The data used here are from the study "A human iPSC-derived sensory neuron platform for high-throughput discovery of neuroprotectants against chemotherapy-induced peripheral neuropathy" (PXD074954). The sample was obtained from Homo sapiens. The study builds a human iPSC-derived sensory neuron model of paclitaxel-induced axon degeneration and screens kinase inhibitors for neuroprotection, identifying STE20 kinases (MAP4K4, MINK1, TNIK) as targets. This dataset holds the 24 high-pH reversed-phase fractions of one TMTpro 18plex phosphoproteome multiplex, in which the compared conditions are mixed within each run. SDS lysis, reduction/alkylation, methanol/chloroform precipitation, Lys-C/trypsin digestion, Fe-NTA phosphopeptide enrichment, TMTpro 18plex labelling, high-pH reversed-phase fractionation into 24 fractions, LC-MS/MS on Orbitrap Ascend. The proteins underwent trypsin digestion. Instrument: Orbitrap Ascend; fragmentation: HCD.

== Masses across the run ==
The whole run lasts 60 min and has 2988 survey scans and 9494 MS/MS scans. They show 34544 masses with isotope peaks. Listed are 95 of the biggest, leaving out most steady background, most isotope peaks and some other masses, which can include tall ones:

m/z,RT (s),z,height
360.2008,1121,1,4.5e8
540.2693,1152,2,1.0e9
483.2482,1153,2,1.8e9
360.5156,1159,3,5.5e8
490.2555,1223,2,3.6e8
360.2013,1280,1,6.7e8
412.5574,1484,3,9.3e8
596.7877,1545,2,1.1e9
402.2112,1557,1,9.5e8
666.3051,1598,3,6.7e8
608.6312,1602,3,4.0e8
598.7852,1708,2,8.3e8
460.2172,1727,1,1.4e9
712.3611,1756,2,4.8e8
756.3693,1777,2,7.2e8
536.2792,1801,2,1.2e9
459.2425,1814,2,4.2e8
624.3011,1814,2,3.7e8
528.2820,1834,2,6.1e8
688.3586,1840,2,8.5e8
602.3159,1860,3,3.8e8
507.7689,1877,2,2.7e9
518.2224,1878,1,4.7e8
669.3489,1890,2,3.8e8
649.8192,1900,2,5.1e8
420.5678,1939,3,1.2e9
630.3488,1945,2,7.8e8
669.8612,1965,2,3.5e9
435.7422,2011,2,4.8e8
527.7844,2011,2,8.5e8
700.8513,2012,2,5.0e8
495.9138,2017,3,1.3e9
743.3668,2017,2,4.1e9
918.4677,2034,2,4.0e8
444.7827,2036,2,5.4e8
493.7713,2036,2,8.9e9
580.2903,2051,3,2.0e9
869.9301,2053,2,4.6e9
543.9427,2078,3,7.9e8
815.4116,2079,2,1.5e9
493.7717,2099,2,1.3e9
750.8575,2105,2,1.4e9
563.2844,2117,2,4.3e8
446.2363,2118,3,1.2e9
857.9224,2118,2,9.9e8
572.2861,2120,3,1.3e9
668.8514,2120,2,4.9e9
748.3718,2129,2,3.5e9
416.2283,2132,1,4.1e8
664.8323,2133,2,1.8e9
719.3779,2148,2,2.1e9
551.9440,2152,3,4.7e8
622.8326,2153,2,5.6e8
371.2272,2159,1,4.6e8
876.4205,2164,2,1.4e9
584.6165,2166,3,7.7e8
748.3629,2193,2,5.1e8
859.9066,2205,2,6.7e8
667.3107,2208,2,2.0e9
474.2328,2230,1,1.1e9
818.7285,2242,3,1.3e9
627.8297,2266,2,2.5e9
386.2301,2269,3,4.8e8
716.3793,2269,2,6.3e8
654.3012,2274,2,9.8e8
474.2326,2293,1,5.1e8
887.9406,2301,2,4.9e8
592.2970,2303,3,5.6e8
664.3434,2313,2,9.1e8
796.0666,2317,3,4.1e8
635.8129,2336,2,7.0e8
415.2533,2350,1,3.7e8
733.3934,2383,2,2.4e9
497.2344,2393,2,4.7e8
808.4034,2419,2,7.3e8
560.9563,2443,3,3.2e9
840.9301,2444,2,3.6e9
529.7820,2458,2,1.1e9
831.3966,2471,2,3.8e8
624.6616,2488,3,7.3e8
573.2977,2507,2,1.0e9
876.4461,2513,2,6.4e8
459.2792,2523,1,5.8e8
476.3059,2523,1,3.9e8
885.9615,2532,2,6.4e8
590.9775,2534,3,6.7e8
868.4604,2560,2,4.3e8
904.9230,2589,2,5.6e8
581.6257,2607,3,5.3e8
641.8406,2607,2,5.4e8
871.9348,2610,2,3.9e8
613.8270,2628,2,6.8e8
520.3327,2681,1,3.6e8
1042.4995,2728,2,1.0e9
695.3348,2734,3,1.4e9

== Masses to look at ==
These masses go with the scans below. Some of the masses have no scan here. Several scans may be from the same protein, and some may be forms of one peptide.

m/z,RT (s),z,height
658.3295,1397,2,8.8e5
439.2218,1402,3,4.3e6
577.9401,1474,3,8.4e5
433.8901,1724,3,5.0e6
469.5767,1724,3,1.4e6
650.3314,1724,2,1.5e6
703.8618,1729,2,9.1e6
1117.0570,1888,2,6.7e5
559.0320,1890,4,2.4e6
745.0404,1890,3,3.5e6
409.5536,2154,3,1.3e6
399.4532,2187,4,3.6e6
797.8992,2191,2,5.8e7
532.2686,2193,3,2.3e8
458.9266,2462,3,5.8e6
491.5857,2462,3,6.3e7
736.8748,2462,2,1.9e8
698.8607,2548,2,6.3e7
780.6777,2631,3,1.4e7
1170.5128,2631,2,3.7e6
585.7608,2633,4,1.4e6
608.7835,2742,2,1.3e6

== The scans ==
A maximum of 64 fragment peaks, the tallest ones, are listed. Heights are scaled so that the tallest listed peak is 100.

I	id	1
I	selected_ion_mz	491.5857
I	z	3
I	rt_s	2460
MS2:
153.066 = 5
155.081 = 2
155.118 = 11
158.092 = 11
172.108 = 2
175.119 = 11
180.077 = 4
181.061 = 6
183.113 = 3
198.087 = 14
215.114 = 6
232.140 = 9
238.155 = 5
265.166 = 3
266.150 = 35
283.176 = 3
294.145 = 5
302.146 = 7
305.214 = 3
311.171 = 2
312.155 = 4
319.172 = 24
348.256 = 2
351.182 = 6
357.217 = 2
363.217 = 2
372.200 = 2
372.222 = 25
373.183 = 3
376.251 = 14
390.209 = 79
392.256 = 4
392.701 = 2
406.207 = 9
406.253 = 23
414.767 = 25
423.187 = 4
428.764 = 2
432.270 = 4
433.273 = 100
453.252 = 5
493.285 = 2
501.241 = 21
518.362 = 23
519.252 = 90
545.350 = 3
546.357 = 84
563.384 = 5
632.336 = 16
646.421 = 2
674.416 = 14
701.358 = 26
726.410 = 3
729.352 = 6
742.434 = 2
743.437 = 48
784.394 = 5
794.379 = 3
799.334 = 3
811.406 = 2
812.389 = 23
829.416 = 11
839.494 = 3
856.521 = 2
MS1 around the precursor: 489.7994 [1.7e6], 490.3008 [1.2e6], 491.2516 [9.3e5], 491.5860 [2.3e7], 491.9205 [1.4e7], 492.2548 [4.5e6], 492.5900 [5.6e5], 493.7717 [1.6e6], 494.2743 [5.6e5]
Peptide call: (+304.21)-AGLQS(+79.97)LEASGR
Posterior probability: 0.99
Labelled peaks:
158.09 → y1-17
175.12 → y1
215.11 → y2-17
232.14 → y2
302.15 → y3-17
305.21 → tag ion
319.17 → y3
348.26 → a1
351.18 → y7-98^2+
372.20 → y4-18
373.18 → y4-17
376.25 → b1
390.21 → y4
433.27 → b2
501.24 → y5-18
518.36 → a3
519.25 → y5
546.36 → b3
632.34 → y6
646.42 → a4
674.42 → b4
701.36 → y7-98
743.44 → b5-98
799.33 → y7
829.42 → y8-98
856.52 → b6-98

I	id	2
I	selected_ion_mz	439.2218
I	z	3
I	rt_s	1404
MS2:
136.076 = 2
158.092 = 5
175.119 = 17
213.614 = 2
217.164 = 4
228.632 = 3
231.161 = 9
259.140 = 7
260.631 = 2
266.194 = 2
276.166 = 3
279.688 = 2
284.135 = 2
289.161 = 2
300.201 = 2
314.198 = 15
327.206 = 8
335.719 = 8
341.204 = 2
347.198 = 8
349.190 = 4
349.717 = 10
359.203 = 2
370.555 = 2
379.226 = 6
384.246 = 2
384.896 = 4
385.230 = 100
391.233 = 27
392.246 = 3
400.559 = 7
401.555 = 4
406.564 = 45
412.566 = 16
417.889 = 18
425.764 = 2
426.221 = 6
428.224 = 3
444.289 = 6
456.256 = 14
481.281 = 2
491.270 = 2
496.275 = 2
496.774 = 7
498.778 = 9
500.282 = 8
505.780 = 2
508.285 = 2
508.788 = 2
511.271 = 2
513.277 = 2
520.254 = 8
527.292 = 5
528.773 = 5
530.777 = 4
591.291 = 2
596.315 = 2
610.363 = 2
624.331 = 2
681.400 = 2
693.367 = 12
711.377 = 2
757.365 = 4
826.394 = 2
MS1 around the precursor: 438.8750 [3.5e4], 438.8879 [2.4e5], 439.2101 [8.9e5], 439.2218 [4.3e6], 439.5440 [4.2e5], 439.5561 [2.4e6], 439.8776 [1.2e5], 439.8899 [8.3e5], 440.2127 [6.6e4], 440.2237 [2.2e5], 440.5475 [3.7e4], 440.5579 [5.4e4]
Peptide call: (+304.21)-RPS(+79.97)APM(+15.99)TR
Posterior probability: 0.99
Labelled peaks:
158.09 → y1-17
175.12 → y1
228.63 → y4-64^2+
231.16 → b1^2+
259.14 → y2-17
260.63 → y4^2+
276.17 → y2
279.69 → b2^2+
314.20 → b3-98^2+
349.72 → b4-98^2+
359.20 → y3-64
406.56 → parent-98^3+
417.89 → parent-64^3+
456.26 → y4-64
520.25 → y4
527.29 → y5-64
591.29 → y5
757.37 → y7-98

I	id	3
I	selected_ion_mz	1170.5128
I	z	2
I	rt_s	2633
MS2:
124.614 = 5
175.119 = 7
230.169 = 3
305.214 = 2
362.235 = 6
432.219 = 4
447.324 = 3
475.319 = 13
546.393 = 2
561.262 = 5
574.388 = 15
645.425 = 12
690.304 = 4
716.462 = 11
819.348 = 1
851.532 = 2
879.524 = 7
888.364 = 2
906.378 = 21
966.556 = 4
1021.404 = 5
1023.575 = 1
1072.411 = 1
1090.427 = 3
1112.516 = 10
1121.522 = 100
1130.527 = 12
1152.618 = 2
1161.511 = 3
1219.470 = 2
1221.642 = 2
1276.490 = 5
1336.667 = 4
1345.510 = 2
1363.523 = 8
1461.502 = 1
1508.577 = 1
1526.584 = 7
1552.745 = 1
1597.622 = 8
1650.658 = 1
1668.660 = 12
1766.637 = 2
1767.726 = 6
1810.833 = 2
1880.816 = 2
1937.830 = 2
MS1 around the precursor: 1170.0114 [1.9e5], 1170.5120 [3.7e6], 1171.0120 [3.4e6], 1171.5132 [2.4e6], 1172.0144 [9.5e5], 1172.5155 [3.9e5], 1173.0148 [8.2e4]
Peptide call: (+304.21)-GLVAAYSGES(+79.97)DSEEEQER
Posterior probability: 0.99
Labelled peaks:
175.12 → y1
305.21 → tag ion
362.24 → b1
432.22 → y3
447.32 → a2
475.32 → b2
546.39 → a3
561.26 → y4
574.39 → b3
645.43 → b4
690.30 → y5
716.46 → b5
819.35 → y6
851.53 → a6
879.52 → b6
888.36 → y7-18
906.38 → y7
966.56 → b7
1021.40 → y8
1023.58 → b8
1090.43 → y9-98
1121.52 → parent-98^2+
1152.62 → b9
1161.51 → parent-18^2+
1219.47 → y10-98
1221.64 → b10-98
1276.49 → y11-98
1336.67 → b11-98
1363.52 → y12-98
1461.50 → y12
1526.58 → y13-98
1552.75 → b13-98
1597.62 → y14-98
1668.66 → y15-98
1766.64 → y15
1767.73 → y16-98
1810.83 → b15-98
1880.82 → y17-98

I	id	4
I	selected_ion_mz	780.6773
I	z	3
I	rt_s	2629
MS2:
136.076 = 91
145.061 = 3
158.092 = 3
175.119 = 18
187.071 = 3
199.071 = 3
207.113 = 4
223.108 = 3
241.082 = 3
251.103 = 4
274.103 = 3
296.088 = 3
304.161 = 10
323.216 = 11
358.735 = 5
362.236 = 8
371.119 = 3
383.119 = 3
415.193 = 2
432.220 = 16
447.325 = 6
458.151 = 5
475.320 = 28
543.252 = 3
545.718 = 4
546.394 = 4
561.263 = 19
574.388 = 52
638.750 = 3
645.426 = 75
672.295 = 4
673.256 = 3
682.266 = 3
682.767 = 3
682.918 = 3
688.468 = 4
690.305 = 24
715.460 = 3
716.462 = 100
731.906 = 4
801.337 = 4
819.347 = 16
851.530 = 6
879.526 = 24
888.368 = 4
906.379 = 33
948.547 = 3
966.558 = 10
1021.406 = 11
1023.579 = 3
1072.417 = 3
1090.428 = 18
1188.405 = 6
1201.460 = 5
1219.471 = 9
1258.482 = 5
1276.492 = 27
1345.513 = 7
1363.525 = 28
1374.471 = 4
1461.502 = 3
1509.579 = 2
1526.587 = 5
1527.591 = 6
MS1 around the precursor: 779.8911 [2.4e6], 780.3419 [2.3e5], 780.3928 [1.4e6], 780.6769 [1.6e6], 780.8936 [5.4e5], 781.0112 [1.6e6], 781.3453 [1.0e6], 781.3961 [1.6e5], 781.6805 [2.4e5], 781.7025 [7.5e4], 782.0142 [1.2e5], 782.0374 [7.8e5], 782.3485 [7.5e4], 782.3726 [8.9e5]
Same neutral mass as scan 3, in a different charge state and at about the same time. The peaks in common include scan 3's y1, y3, y4, y5, y6, y7, y8 and y12.
Peptide call: (+304.21)-GLVAAYSGES(+79.97)DSEEEQER
Posterior probability: 0.99
Labelled peaks:
136.08 → imm. Y
145.06 → internal SG
158.09 → y1-17
175.12 → y1
187.07 → internal GE
223.11 → internal YS-28
251.10 → internal YS
274.10 → internal SGE
304.16 → y2
362.24 → b1
415.19 → y3-17
432.22 → y3
447.33 → a2
475.32 → b2
543.25 → y4-18
545.72 → y9-98^2+
546.39 → a3
561.26 → y4
574.39 → b3
638.75 → y11-98^2+
645.43 → b4
672.30 → y5-18
682.27 → y12-98^2+
682.77 → y12-98^2+ isotope
688.47 → a5
690.31 → y5
716.46 → b5
801.34 → y6-18
819.35 → y6
851.53 → a6
879.53 → b6
888.37 → y7-18
906.38 → y7
948.55 → b7-18
966.56 → b7
1021.41 → y8
1023.58 → b8
1090.43 → y9-98
1188.41 → y9
1219.47 → y10-98
1276.49 → y11-98
1363.53 → y12-98
1374.47 → y11
1461.50 → y12
1526.59 → y13-98
1527.59 → y13-98 isotope

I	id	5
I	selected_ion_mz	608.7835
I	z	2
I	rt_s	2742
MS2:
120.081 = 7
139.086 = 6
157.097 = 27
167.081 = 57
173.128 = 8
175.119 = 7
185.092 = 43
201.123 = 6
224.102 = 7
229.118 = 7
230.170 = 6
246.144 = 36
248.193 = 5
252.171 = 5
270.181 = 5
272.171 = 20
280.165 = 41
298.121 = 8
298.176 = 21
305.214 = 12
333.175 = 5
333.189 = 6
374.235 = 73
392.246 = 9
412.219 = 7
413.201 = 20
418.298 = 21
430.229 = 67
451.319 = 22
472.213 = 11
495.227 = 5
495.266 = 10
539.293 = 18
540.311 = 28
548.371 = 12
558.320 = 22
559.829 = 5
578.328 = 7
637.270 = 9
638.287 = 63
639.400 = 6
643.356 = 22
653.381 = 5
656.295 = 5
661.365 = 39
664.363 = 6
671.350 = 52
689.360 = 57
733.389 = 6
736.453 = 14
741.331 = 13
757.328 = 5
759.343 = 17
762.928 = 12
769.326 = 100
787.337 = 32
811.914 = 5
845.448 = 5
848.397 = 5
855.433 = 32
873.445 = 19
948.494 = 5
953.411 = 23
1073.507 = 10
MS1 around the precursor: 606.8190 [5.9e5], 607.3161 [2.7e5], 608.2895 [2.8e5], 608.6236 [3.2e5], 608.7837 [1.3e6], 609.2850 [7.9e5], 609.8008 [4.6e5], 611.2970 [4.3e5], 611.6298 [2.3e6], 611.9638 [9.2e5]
Peptide call: (+304.21)-S(+79.97)PSMPSLN
Posterior probability: 0.99
Labelled peaks:
229.12 → y2-17
246.14 → y2
280.17 → internal PSL-18
298.18 → internal PSL
305.21 → tag ion
333.18 → y3
412.22 → y4-18
413.20 → y4-17
430.23 → y4
472.21 → b1
558.32 → b3-98
638.29 → b3-18
656.30 → b3
689.36 → b4-98
759.34 → a4
769.33 → b4-18
787.34 → b4
873.45 → b6-98
953.41 → b6-18

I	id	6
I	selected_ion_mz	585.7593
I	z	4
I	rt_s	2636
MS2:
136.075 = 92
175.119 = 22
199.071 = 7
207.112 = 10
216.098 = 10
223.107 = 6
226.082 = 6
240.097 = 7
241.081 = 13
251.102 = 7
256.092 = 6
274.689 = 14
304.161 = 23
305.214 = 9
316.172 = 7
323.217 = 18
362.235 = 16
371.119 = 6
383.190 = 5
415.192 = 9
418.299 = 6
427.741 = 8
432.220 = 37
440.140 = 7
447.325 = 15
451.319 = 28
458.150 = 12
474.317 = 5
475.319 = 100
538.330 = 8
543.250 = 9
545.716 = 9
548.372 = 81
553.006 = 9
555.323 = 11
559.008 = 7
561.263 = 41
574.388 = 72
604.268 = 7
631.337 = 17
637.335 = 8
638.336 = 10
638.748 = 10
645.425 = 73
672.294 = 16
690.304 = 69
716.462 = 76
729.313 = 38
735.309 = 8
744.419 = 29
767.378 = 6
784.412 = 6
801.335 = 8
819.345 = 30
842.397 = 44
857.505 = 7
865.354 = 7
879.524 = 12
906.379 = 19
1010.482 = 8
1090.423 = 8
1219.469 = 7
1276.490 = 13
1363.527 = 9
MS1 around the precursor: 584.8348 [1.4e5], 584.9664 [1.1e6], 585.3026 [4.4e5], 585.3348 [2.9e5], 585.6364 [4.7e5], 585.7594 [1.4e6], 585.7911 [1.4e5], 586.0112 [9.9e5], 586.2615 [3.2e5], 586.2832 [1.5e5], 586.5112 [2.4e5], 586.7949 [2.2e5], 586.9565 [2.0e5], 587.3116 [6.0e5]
The same neutral mass as scan 4, at another charge and at about the same time. Shared peaks include scan 4's b6, y1, y2, y3, y4, y5, y6 and y7.
Peptide call: (+304.21)-GLVAAYSGES(+79.97)DSEEEQER
Posterior probability: 0.95
Labelled peaks:
136.08 → imm. Y
175.12 → y1
223.11 → internal YS-28
251.10 → internal YS
304.16 → y2
305.21 → tag ion
362.24 → b1
415.19 → y3-17
432.22 → y3
447.33 → a2
475.32 → b2
543.25 → y4-18
545.72 → y9-98^2+
561.26 → y4
574.39 → b3
638.75 → y11-98^2+
645.43 → b4
672.29 → y5-18
690.30 → y5
716.46 → b5
801.34 → y6-18
819.35 → y6
879.52 → b6
906.38 → y7
1090.42 → y9-98
1219.47 → y10-98
1276.49 → y11-98
1363.53 → y12-98

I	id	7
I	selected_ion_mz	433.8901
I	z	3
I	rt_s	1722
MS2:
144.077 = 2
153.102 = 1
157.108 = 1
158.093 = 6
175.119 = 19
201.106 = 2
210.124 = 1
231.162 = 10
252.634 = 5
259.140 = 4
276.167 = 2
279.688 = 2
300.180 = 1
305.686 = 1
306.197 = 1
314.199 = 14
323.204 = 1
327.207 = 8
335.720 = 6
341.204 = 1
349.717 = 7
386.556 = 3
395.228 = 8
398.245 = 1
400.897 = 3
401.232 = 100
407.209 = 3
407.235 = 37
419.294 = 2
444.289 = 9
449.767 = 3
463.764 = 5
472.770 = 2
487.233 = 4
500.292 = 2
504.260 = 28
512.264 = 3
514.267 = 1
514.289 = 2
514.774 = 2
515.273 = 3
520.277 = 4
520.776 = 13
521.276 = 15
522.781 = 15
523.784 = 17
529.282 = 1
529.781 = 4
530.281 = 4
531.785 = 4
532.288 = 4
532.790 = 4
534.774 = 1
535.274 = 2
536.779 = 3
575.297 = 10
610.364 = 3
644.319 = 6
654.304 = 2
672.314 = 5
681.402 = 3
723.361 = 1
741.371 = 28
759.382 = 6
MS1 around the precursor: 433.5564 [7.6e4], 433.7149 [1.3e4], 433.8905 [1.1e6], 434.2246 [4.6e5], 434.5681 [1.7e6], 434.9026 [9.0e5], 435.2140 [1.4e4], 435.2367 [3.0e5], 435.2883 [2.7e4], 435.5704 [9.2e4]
Compared with scan 2, this peptide measures about 16.00 Da lighter. Recurring here: that scan's b1^2+, b2^2+, y1 and y2. Moved by the same mass, divided by the ion's charge: scan 2's y4 to 504.26, y4^2+ to 252.63, y5 to 575.30.
Peptide call: (+304.21)-RPS(+79.97)APMTR
Posterior probability: 0.99
Labelled peaks:
157.11 → y1-18
158.09 → y1-17
175.12 → y1
231.16 → b1^2+
252.63 → y4^2+
259.14 → y2-17
276.17 → y2
279.69 → b2^2+
314.20 → b3-98^2+
349.72 → b4-98^2+
398.25 → b5-98^2+
401.23 → parent-98^3+
407.21 → y3
463.76 → b6-98^2+
487.23 → y4-17
504.26 → y4
514.29 → b7-98^2+
575.30 → y5
644.32 → y6-98
741.37 → y7-98

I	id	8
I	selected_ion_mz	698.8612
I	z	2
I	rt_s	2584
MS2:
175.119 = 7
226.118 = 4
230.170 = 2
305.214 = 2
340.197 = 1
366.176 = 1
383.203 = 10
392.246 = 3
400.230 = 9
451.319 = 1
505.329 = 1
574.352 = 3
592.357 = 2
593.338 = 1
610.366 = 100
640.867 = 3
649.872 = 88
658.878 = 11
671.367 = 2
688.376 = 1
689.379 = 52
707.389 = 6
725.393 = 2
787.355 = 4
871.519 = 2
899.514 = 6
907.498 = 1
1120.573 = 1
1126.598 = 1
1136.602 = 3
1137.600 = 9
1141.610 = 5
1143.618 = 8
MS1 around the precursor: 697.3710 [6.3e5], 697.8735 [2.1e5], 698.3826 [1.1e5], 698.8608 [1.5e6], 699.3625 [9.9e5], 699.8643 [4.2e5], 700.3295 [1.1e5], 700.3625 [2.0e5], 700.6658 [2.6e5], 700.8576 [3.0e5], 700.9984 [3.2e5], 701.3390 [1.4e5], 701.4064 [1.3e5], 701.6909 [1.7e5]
Peptide call: (+304.21)-SLS(+79.97)DPIPQR
Posterior probability: 0.99
Labelled peaks:
175.12 → y1
226.12 → internal PQ
305.21 → tag ion
383.20 → y3-17
392.25 → b1
400.23 → y3
505.33 → b2
574.35 → b3-98
593.34 → y5-17
610.37 → y5
649.87 → parent-98^2+
689.38 → b4-98
707.39 → y6-18
725.39 → y6
787.36 → b4
899.51 → b6-98
907.50 → y8-98

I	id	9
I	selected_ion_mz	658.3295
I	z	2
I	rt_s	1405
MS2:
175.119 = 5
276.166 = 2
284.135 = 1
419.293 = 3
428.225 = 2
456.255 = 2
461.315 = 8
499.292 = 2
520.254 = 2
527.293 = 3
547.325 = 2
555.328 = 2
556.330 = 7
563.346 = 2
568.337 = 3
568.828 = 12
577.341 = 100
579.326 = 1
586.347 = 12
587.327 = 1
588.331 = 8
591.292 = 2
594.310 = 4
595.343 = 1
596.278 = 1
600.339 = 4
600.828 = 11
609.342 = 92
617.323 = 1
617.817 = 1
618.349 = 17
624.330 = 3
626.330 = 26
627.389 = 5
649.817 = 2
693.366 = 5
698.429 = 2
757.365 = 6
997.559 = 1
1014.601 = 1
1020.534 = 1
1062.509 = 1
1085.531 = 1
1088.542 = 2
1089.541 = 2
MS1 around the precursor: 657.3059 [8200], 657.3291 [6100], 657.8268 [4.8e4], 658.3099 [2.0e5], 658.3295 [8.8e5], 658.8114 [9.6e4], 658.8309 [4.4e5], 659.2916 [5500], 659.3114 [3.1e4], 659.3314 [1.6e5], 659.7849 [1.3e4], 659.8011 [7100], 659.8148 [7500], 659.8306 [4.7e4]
The same neutral mass as scan 2, at another charge and at about the same time. The peaks in common include that scan's y1, y2, y4 and y5.
Peptide call: (+304.21)-RPS(+79.97)APM(+15.99)TR
Posterior probability: 0.99
Labelled peaks:
175.12 → y1
276.17 → y2
456.26 → y4-64
461.32 → b1
520.25 → y4
527.29 → y5-64
591.29 → y5
609.34 → parent-98^2+
626.33 → parent-64^2+
627.39 → b3-98
649.82 → parent-17^2+
698.43 → b4-98
757.37 → y7-98

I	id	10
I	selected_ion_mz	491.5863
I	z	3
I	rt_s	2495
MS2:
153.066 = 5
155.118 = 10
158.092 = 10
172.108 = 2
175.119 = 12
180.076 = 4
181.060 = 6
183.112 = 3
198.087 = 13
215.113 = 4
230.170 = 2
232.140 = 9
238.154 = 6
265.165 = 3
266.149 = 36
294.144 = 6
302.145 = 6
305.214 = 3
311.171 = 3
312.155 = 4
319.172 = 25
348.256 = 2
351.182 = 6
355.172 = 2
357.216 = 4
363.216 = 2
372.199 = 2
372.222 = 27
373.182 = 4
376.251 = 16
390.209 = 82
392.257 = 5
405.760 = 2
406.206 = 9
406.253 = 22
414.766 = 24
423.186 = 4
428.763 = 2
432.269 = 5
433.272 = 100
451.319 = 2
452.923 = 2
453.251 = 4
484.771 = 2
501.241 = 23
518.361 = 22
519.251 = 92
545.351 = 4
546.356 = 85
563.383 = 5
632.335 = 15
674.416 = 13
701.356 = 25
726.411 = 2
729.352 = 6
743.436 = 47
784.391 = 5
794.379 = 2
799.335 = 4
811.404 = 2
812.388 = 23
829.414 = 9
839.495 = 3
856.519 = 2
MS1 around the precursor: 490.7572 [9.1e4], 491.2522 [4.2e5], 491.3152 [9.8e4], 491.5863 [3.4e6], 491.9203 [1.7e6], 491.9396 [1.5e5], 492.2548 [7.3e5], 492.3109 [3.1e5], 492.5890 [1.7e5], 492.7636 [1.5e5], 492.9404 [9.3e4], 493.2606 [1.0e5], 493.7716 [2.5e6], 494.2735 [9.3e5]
The same precursor as scan 1. Shared peaks include scan 1's b4, y1, y2, y3, y4, y5, y6 and y7.
Peptide call: (+304.21)-AGLQS(+79.97)LEASGR
Posterior probability: 0.99
Labelled peaks:
158.09 → y1-17
175.12 → y1
215.11 → y2-17
232.14 → y2
302.15 → y3-17
305.21 → tag ion
319.17 → y3
348.26 → a1
351.18 → y7-98^2+
372.20 → y4-18
373.18 → y4-17
376.25 → b1
390.21 → y4
433.27 → b2
501.24 → y5-18
518.36 → a3
519.25 → y5
546.36 → b3
632.34 → y6
674.42 → b4
701.36 → y7-98
743.44 → b5-98
799.34 → y7
829.41 → y8-98
856.52 → b6-98

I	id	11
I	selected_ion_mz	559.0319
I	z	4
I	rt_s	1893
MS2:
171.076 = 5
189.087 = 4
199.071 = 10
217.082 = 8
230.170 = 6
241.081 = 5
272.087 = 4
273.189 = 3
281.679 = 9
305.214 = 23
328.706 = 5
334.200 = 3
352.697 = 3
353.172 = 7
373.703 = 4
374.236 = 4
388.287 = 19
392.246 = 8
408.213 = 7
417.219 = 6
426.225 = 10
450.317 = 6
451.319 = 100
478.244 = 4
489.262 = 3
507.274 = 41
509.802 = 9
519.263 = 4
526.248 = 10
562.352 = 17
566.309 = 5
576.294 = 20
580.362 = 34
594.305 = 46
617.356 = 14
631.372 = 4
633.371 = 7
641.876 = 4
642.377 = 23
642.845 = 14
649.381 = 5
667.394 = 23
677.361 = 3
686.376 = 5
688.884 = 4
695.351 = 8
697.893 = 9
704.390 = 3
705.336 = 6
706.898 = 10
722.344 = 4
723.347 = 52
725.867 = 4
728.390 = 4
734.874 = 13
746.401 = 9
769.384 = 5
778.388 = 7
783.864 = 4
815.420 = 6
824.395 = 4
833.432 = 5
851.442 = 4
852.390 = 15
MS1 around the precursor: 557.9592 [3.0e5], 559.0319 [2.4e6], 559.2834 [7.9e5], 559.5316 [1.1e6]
Peptide call: (+304.21)-SDSEEK(+304.21)S(+79.97)DSEK(+304.21)
Posterior probability: 0.99
Labelled peaks:
189.09 → internal SE-28
199.07 → internal SE-18
217.08 → internal SE
281.68 → y2-18^2+
305.21 → tag ion
334.20 → y3^2+
392.25 → b1
426.23 → y5-98^2+
451.32 → y1
489.26 → b2-18
507.27 → b2
562.35 → y2-18
566.31 → a3
580.36 → y2
594.31 → b3
642.38 → y6-98^2+
642.85 → b6^2+
649.38 → y3-18
667.39 → y3
677.36 → b7-98^2+
695.35 → a4
705.34 → b4-18
706.90 → y7-98^2+
723.35 → b4
734.87 → b8-98^2+
778.39 → b9-98^2+
783.86 → b8^2+
824.40 → a5
851.44 → y5-98
852.39 → b5

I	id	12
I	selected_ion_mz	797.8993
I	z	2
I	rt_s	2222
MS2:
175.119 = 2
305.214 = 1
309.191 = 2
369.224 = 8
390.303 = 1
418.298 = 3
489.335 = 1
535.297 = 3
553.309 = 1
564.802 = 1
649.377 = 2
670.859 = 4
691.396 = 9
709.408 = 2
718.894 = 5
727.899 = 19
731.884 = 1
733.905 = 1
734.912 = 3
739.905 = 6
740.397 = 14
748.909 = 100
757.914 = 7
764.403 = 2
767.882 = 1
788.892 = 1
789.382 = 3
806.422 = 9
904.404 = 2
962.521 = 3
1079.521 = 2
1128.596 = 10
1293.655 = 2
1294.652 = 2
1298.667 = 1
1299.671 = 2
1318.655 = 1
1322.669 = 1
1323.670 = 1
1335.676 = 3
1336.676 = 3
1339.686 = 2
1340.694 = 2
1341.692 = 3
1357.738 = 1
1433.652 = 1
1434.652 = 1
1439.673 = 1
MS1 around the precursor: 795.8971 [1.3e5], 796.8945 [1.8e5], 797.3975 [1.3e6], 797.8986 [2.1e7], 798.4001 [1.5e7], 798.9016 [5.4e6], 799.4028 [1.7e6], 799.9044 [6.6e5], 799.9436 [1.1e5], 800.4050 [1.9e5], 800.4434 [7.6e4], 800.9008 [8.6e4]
Peptide call: (+304.21)-LASDDRPS(+79.97)PPR
Posterior probability: 0.99
Labelled peaks:
175.12 → y1
305.21 → tag ion
369.22 → y3
390.30 → a1
418.30 → b1
489.34 → b2
535.30 → y5-98
564.80 → b8-98^2+
691.40 → b4
748.91 → parent-98^2+
788.89 → parent-18^2+
789.38 → y6
806.42 → b5
904.40 → y7
962.52 → b6
1079.52 → y10-98
1128.60 → b8-98

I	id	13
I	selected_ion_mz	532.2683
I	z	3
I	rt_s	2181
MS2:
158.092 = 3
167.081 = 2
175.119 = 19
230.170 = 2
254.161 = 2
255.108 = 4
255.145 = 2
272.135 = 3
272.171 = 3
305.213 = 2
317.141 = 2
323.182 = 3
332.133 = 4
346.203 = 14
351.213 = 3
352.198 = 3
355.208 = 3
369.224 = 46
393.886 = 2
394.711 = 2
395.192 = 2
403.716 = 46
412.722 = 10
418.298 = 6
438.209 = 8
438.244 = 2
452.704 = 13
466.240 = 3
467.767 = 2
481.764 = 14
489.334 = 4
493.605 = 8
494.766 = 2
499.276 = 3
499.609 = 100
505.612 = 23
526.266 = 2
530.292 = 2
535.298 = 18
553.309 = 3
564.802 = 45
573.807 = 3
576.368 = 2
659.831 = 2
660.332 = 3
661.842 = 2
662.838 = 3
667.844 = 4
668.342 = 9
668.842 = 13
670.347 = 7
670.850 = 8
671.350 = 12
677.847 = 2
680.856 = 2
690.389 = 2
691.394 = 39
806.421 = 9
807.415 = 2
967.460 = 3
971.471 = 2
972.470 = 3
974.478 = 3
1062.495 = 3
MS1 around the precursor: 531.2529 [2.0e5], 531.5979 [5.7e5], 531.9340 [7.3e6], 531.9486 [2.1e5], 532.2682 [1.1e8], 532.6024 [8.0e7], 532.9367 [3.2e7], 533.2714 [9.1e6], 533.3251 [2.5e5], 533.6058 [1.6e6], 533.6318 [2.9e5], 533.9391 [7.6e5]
The same neutral mass as scan 12, in a different charge state. Recurring here: that scan's b1, b2, b4, b5, y1 and y3.
Peptide call: (+304.21)-LASDDRPS(+79.97)PPR
Posterior probability: 0.99
Labelled peaks:
158.09 → y1-17
175.12 → y1
254.16 → y2-18
255.15 → y2-17
272.14 → internal DR
272.17 → y2
305.21 → tag ion
317.14 → y5^2+
346.20 → y6-98^2+
351.21 → y3-18
352.20 → y3-17
369.22 → y3
395.19 → y6^2+
403.72 → y7-98^2+
418.30 → b1
438.24 → y4-98
452.70 → y7^2+
481.76 → b6^2+
489.33 → b2
499.61 → parent-98^3+
526.27 → parent-18^3+
530.29 → b7^2+
535.30 → y5-98
564.80 → b8-98^2+
576.37 → b3
691.39 → b4
806.42 → b5

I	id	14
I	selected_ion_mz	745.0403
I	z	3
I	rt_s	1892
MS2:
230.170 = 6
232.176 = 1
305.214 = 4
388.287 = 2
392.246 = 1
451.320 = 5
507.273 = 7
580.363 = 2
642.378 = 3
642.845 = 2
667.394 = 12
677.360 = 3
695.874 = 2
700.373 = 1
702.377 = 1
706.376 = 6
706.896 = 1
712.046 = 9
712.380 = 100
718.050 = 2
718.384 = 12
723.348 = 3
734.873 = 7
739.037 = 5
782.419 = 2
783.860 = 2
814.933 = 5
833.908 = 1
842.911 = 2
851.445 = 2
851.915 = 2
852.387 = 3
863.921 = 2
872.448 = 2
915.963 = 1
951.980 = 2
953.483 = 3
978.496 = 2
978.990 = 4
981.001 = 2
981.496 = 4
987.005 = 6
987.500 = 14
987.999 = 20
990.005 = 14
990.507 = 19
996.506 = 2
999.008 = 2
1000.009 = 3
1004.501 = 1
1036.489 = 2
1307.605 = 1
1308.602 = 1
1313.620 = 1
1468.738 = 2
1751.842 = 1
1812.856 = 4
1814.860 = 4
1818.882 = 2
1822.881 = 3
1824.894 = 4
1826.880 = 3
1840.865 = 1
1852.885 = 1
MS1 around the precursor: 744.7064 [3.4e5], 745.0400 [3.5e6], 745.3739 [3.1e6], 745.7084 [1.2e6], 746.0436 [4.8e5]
Same neutral mass as scan 11, in a different charge state and at about the same time. The peaks in common include that scan's b2, b4, b5, b6^2+, b8^2+, y1, y2 and y3.
Peptide call: (+304.21)-SDSEEK(+304.21)S(+79.97)DSEK(+304.21)
Posterior probability: 0.99
Labelled peaks:
305.21 → tag ion
392.25 → b1
451.32 → y1
507.27 → b2
580.36 → y2
642.38 → y6-98^2+
642.85 → b6^2+
667.39 → y3
677.36 → b7-98^2+
706.90 → y7-98^2+
712.38 → parent-98^3+
723.35 → b4
734.87 → b8-98^2+
739.04 → parent-18^3+
782.42 → y4
783.86 → b8^2+
814.93 → y9-98^2+
842.91 → b10-98^2+
851.45 → y5-98
852.39 → b5
863.92 → y9^2+
872.45 → y10-98^2+
1468.74 → b8-98

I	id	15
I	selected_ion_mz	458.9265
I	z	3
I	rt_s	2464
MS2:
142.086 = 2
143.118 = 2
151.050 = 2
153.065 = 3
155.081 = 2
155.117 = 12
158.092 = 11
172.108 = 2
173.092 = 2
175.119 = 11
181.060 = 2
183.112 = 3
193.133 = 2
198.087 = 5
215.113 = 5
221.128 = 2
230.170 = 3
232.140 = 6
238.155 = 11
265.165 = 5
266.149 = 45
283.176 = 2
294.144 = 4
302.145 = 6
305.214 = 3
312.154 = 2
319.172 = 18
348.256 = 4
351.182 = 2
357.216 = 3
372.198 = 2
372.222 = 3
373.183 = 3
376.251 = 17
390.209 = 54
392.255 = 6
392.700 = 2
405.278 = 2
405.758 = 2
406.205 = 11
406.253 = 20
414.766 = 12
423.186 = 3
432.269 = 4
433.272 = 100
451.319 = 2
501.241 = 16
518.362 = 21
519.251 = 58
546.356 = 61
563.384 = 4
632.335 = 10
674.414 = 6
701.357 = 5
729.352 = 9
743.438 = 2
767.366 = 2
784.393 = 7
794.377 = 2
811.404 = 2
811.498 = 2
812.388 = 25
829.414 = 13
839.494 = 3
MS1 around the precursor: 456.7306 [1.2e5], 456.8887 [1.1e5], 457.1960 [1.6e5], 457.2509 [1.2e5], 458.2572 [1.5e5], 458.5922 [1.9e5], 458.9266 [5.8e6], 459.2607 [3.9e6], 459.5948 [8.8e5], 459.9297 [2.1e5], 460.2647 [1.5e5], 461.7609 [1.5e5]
Relative to scan 1, the neutral mass is about 97.98 Da lighter. Shared peaks include scan 1's b3, b4, y1, y2, y3, y4, y5 and y6. Moved by the same mass: scan 1's y7 to 701.36.
Peptide call: (+304.21)-AGLQS(-18.01)LEASGR
Posterior probability: 0.90
Labelled peaks:
155.12 → internal S(-18.01)L-28
158.09 → y1-17
175.12 → y1
183.11 → internal S(-18.01)L
198.09 → internal QS(-18.01)
215.11 → y2-17
232.14 → y2
294.14 → internal S(-18.01)LE-18
302.15 → y3-17
305.21 → tag ion
312.15 → internal S(-18.01)LE
319.17 → y3
348.26 → a1
351.18 → y7^2+
372.20 → y4-18
373.18 → y4-17
376.25 → b1
390.21 → y4
405.28 → a2
406.21 → y8-18^2+
433.27 → b2
501.24 → y5-18
518.36 → a3
519.25 → y5
546.36 → b3
632.34 → y6
674.41 → b4
701.36 → y7
743.44 → b5
811.40 → y8-18
812.39 → y8-17
829.41 → y8
839.49 → b6-17

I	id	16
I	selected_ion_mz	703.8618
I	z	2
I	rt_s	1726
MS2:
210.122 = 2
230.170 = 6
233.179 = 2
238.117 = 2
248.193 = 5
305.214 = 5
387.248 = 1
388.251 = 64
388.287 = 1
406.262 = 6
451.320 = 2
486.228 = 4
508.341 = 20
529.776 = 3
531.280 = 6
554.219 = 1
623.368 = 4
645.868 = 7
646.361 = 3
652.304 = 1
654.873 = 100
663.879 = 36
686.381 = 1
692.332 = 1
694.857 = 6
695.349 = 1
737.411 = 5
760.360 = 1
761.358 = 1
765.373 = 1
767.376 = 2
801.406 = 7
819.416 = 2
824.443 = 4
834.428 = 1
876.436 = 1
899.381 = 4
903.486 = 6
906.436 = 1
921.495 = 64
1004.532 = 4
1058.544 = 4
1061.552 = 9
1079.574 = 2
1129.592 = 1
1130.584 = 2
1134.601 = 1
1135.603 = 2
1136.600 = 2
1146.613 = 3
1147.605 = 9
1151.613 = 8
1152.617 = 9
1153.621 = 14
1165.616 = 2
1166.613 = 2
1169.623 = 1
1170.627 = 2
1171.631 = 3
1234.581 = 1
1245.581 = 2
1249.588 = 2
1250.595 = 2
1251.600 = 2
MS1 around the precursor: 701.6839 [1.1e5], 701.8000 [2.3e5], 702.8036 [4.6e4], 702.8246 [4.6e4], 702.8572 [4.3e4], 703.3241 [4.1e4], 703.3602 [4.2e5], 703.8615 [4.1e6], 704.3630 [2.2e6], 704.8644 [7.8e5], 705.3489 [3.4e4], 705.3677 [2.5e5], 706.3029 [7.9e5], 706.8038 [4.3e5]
Peptide call: (+304.21)-T(+79.97)PSNDGK(+304.21)
Posterior probability: 0.99
Labelled peaks:
305.21 → tag ion
451.32 → y1
486.23 → b1
508.34 → y2
623.37 → y3
652.30 → b3-18
654.87 → parent-98^2+
686.38 → b4-98
694.86 → parent-18^2+
695.35 → parent-17^2+
737.41 → y4
801.41 → b5-98
824.44 → y5
899.38 → b5
903.49 → y6-18
921.50 → y6

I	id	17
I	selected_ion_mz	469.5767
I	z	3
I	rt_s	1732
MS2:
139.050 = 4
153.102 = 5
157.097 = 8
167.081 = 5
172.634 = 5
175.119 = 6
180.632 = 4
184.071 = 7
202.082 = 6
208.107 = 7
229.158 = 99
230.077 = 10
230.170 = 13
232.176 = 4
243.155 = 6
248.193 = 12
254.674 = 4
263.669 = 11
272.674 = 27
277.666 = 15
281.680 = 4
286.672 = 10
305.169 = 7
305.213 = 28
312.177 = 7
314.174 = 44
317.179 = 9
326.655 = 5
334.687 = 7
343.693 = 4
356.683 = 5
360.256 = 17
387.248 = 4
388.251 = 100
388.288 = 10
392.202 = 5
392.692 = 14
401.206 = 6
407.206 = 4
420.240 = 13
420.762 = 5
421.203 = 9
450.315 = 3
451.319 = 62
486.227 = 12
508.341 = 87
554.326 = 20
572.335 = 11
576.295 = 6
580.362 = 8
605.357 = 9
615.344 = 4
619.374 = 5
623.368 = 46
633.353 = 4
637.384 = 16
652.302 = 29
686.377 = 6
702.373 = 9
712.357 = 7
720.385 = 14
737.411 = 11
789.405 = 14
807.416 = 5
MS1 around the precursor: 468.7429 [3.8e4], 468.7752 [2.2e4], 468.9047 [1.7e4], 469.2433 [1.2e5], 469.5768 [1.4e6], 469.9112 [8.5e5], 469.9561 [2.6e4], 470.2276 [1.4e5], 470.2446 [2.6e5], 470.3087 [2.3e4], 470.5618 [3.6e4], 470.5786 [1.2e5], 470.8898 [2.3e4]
The same neutral mass as scan 16, at another charge and at about the same time. The peaks in common include that scan's b1, y1, y2, y3 and y4.
Peptide call: (+304.21)-T(+79.97)PSNDGK(+304.21)
Posterior probability: 0.99
Labelled peaks:
254.67 → y2^2+
305.21 → tag ion
451.32 → y1
486.23 → b1
508.34 → y2
572.34 → b3-98
605.36 → y3-18
623.37 → y3
652.30 → b3-18
686.38 → b4-98
720.39 → y4-17
737.41 → y4
807.42 → y5-17

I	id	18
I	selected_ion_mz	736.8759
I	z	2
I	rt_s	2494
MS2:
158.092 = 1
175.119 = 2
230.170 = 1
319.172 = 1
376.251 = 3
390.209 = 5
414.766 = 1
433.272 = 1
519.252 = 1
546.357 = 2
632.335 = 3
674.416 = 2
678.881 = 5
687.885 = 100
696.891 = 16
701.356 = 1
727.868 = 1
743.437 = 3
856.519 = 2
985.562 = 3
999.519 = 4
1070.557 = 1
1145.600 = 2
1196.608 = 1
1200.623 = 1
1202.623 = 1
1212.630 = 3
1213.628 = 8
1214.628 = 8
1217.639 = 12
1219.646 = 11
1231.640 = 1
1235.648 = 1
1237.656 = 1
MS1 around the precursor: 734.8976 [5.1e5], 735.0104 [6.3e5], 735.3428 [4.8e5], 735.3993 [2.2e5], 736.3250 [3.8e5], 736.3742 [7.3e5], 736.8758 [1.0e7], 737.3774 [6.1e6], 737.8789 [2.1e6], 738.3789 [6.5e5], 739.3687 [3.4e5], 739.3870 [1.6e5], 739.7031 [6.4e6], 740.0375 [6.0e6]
Same neutral mass as scan 10, at another charge and at about the same time. The peaks in common include that scan's b2, b3, b4, y1, y3, y4, y5 and y6.
Peptide call: (+304.21)-AGLQS(+79.97)LEASGR
Posterior probability: 0.99
Labelled peaks:
158.09 → y1-17
175.12 → y1
319.17 → y3
376.25 → b1
390.21 → y4
433.27 → b2
519.25 → y5
546.36 → b3
632.34 → y6
674.42 → b4
687.89 → parent-98^2+
701.36 → y7-98
727.87 → parent-18^2+
743.44 → b5-98
856.52 → b6-98
985.56 → b7-98
999.52 → y10-98

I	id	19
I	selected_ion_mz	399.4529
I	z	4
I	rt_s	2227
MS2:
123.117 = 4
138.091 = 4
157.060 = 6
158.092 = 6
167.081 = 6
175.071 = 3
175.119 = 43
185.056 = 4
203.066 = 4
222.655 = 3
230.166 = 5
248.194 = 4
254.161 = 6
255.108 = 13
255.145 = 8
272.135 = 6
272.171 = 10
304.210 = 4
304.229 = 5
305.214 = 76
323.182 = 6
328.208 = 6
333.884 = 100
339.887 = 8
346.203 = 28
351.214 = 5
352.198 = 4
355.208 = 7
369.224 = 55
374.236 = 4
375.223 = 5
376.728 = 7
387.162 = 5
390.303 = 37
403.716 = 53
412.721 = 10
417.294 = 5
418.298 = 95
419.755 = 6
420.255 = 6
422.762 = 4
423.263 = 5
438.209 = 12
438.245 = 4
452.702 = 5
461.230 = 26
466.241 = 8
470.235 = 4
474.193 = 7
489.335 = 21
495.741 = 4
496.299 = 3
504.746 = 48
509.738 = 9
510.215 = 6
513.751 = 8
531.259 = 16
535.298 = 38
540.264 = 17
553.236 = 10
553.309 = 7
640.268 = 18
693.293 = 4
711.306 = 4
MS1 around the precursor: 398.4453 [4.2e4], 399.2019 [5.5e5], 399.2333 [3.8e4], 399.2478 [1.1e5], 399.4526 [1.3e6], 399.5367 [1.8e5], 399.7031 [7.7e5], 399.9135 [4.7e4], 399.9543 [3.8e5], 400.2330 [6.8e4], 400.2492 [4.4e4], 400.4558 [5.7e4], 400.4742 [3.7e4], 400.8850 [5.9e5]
The same neutral mass as scan 13, at another charge. Recurring here: scan 13's b1, b2, y1, y2, y3 and y7^2+.
Peptide call: (+304.21)-LASDDRPS(+79.97)PPR
Posterior probability: 0.90
Runners-up: (+304.21)-LAS(+79.97)DDRPSPPR - 0.10
Labelled peaks, taking the likeliest candidate:
158.09 → y1-17
175.07 → internal SD-28
175.12 → y1
185.06 → internal SD-18
203.07 → internal SD
254.16 → y2-18
255.15 → y2-17
272.14 → internal DR
272.17 → y2
305.21 → tag ion
346.20 → y6-98^2+
351.21 → y3-18
352.20 → y3-17
369.22 → y3
387.16 → internal DDR
390.30 → a1
403.72 → y7-98^2+
418.30 → b1
438.25 → y4-98
452.70 → y7^2+
461.23 → y8-98^2+
474.19 → internal SDDR
489.34 → b2
504.75 → y9-98^2+
510.22 → y8^2+
535.30 → y5-98
540.26 → y10-98^2+

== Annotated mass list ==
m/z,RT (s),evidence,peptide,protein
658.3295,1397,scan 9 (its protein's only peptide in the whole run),(+304.21)-RPS(+79.97)APM(+15.99)TR,TPGS1 (rests on one peptide)
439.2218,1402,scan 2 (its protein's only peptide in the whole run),(+304.21)-RPS(+79.97)APM(+15.99)TR,TPGS1 (rests on one peptide)
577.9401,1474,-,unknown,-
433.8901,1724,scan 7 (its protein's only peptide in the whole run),(+304.21)-RPS(+79.97)APMTR,TPGS1 (rests on one peptide)
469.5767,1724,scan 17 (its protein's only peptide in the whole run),(+304.21)-T(+79.97)PSNDGK(+304.21),MED1 (rests on one peptide)
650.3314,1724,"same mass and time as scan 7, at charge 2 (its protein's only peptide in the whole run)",(+304.21)-RPS(+79.97)APMTR,TPGS1 (rests on one peptide)
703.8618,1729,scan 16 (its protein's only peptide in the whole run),(+304.21)-T(+79.97)PSNDGK(+304.21),MED1 (rests on one peptide)
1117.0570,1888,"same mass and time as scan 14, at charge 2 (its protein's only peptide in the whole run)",(+304.21)-SDSEEK(+304.21)S(+79.97)DSEK(+304.21),SEC62 (rests on one peptide)
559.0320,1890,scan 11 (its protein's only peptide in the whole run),(+304.21)-SDSEEK(+304.21)S(+79.97)DSEK(+304.21),SEC62 (rests on one peptide)
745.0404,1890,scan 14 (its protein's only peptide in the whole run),(+304.21)-SDSEEK(+304.21)S(+79.97)DSEK(+304.21),SEC62 (rests on one peptide)
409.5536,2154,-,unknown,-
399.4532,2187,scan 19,(+304.21)-LASDDRPS(+79.97)PPR (site uncertain),RBM10
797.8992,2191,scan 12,(+304.21)-LASDDRPS(+79.97)PPR,RBM10
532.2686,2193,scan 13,(+304.21)-LASDDRPS(+79.97)PPR,RBM10
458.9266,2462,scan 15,(+304.21)-AGLQS(-18.01)LEASGR,TOM1
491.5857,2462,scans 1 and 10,(+304.21)-AGLQS(+79.97)LEASGR,TOM1
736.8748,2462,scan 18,(+304.21)-AGLQS(+79.97)LEASGR,TOM1
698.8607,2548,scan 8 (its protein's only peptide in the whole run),(+304.21)-SLS(+79.97)DPIPQR,ARHGEF17 (rests on one peptide)
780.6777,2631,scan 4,(+304.21)-GLVAAYSGES(+79.97)DSEEEQER,RBM10
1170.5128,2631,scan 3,(+304.21)-GLVAAYSGES(+79.97)DSEEEQER,RBM10
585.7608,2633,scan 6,(+304.21)-GLVAAYSGES(+79.97)DSEEEQER,RBM10
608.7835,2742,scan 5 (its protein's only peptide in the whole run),(+304.21)-S(+79.97)PSMPSLN,REPS1 (rests on one peptide)

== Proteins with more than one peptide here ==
- Scans 3, 4, 6, 12, 13 and 19: 2 peptides of RNA-binding protein 10 (RBM10, P98175). These scans cover residues 716-744 of its 930 residues.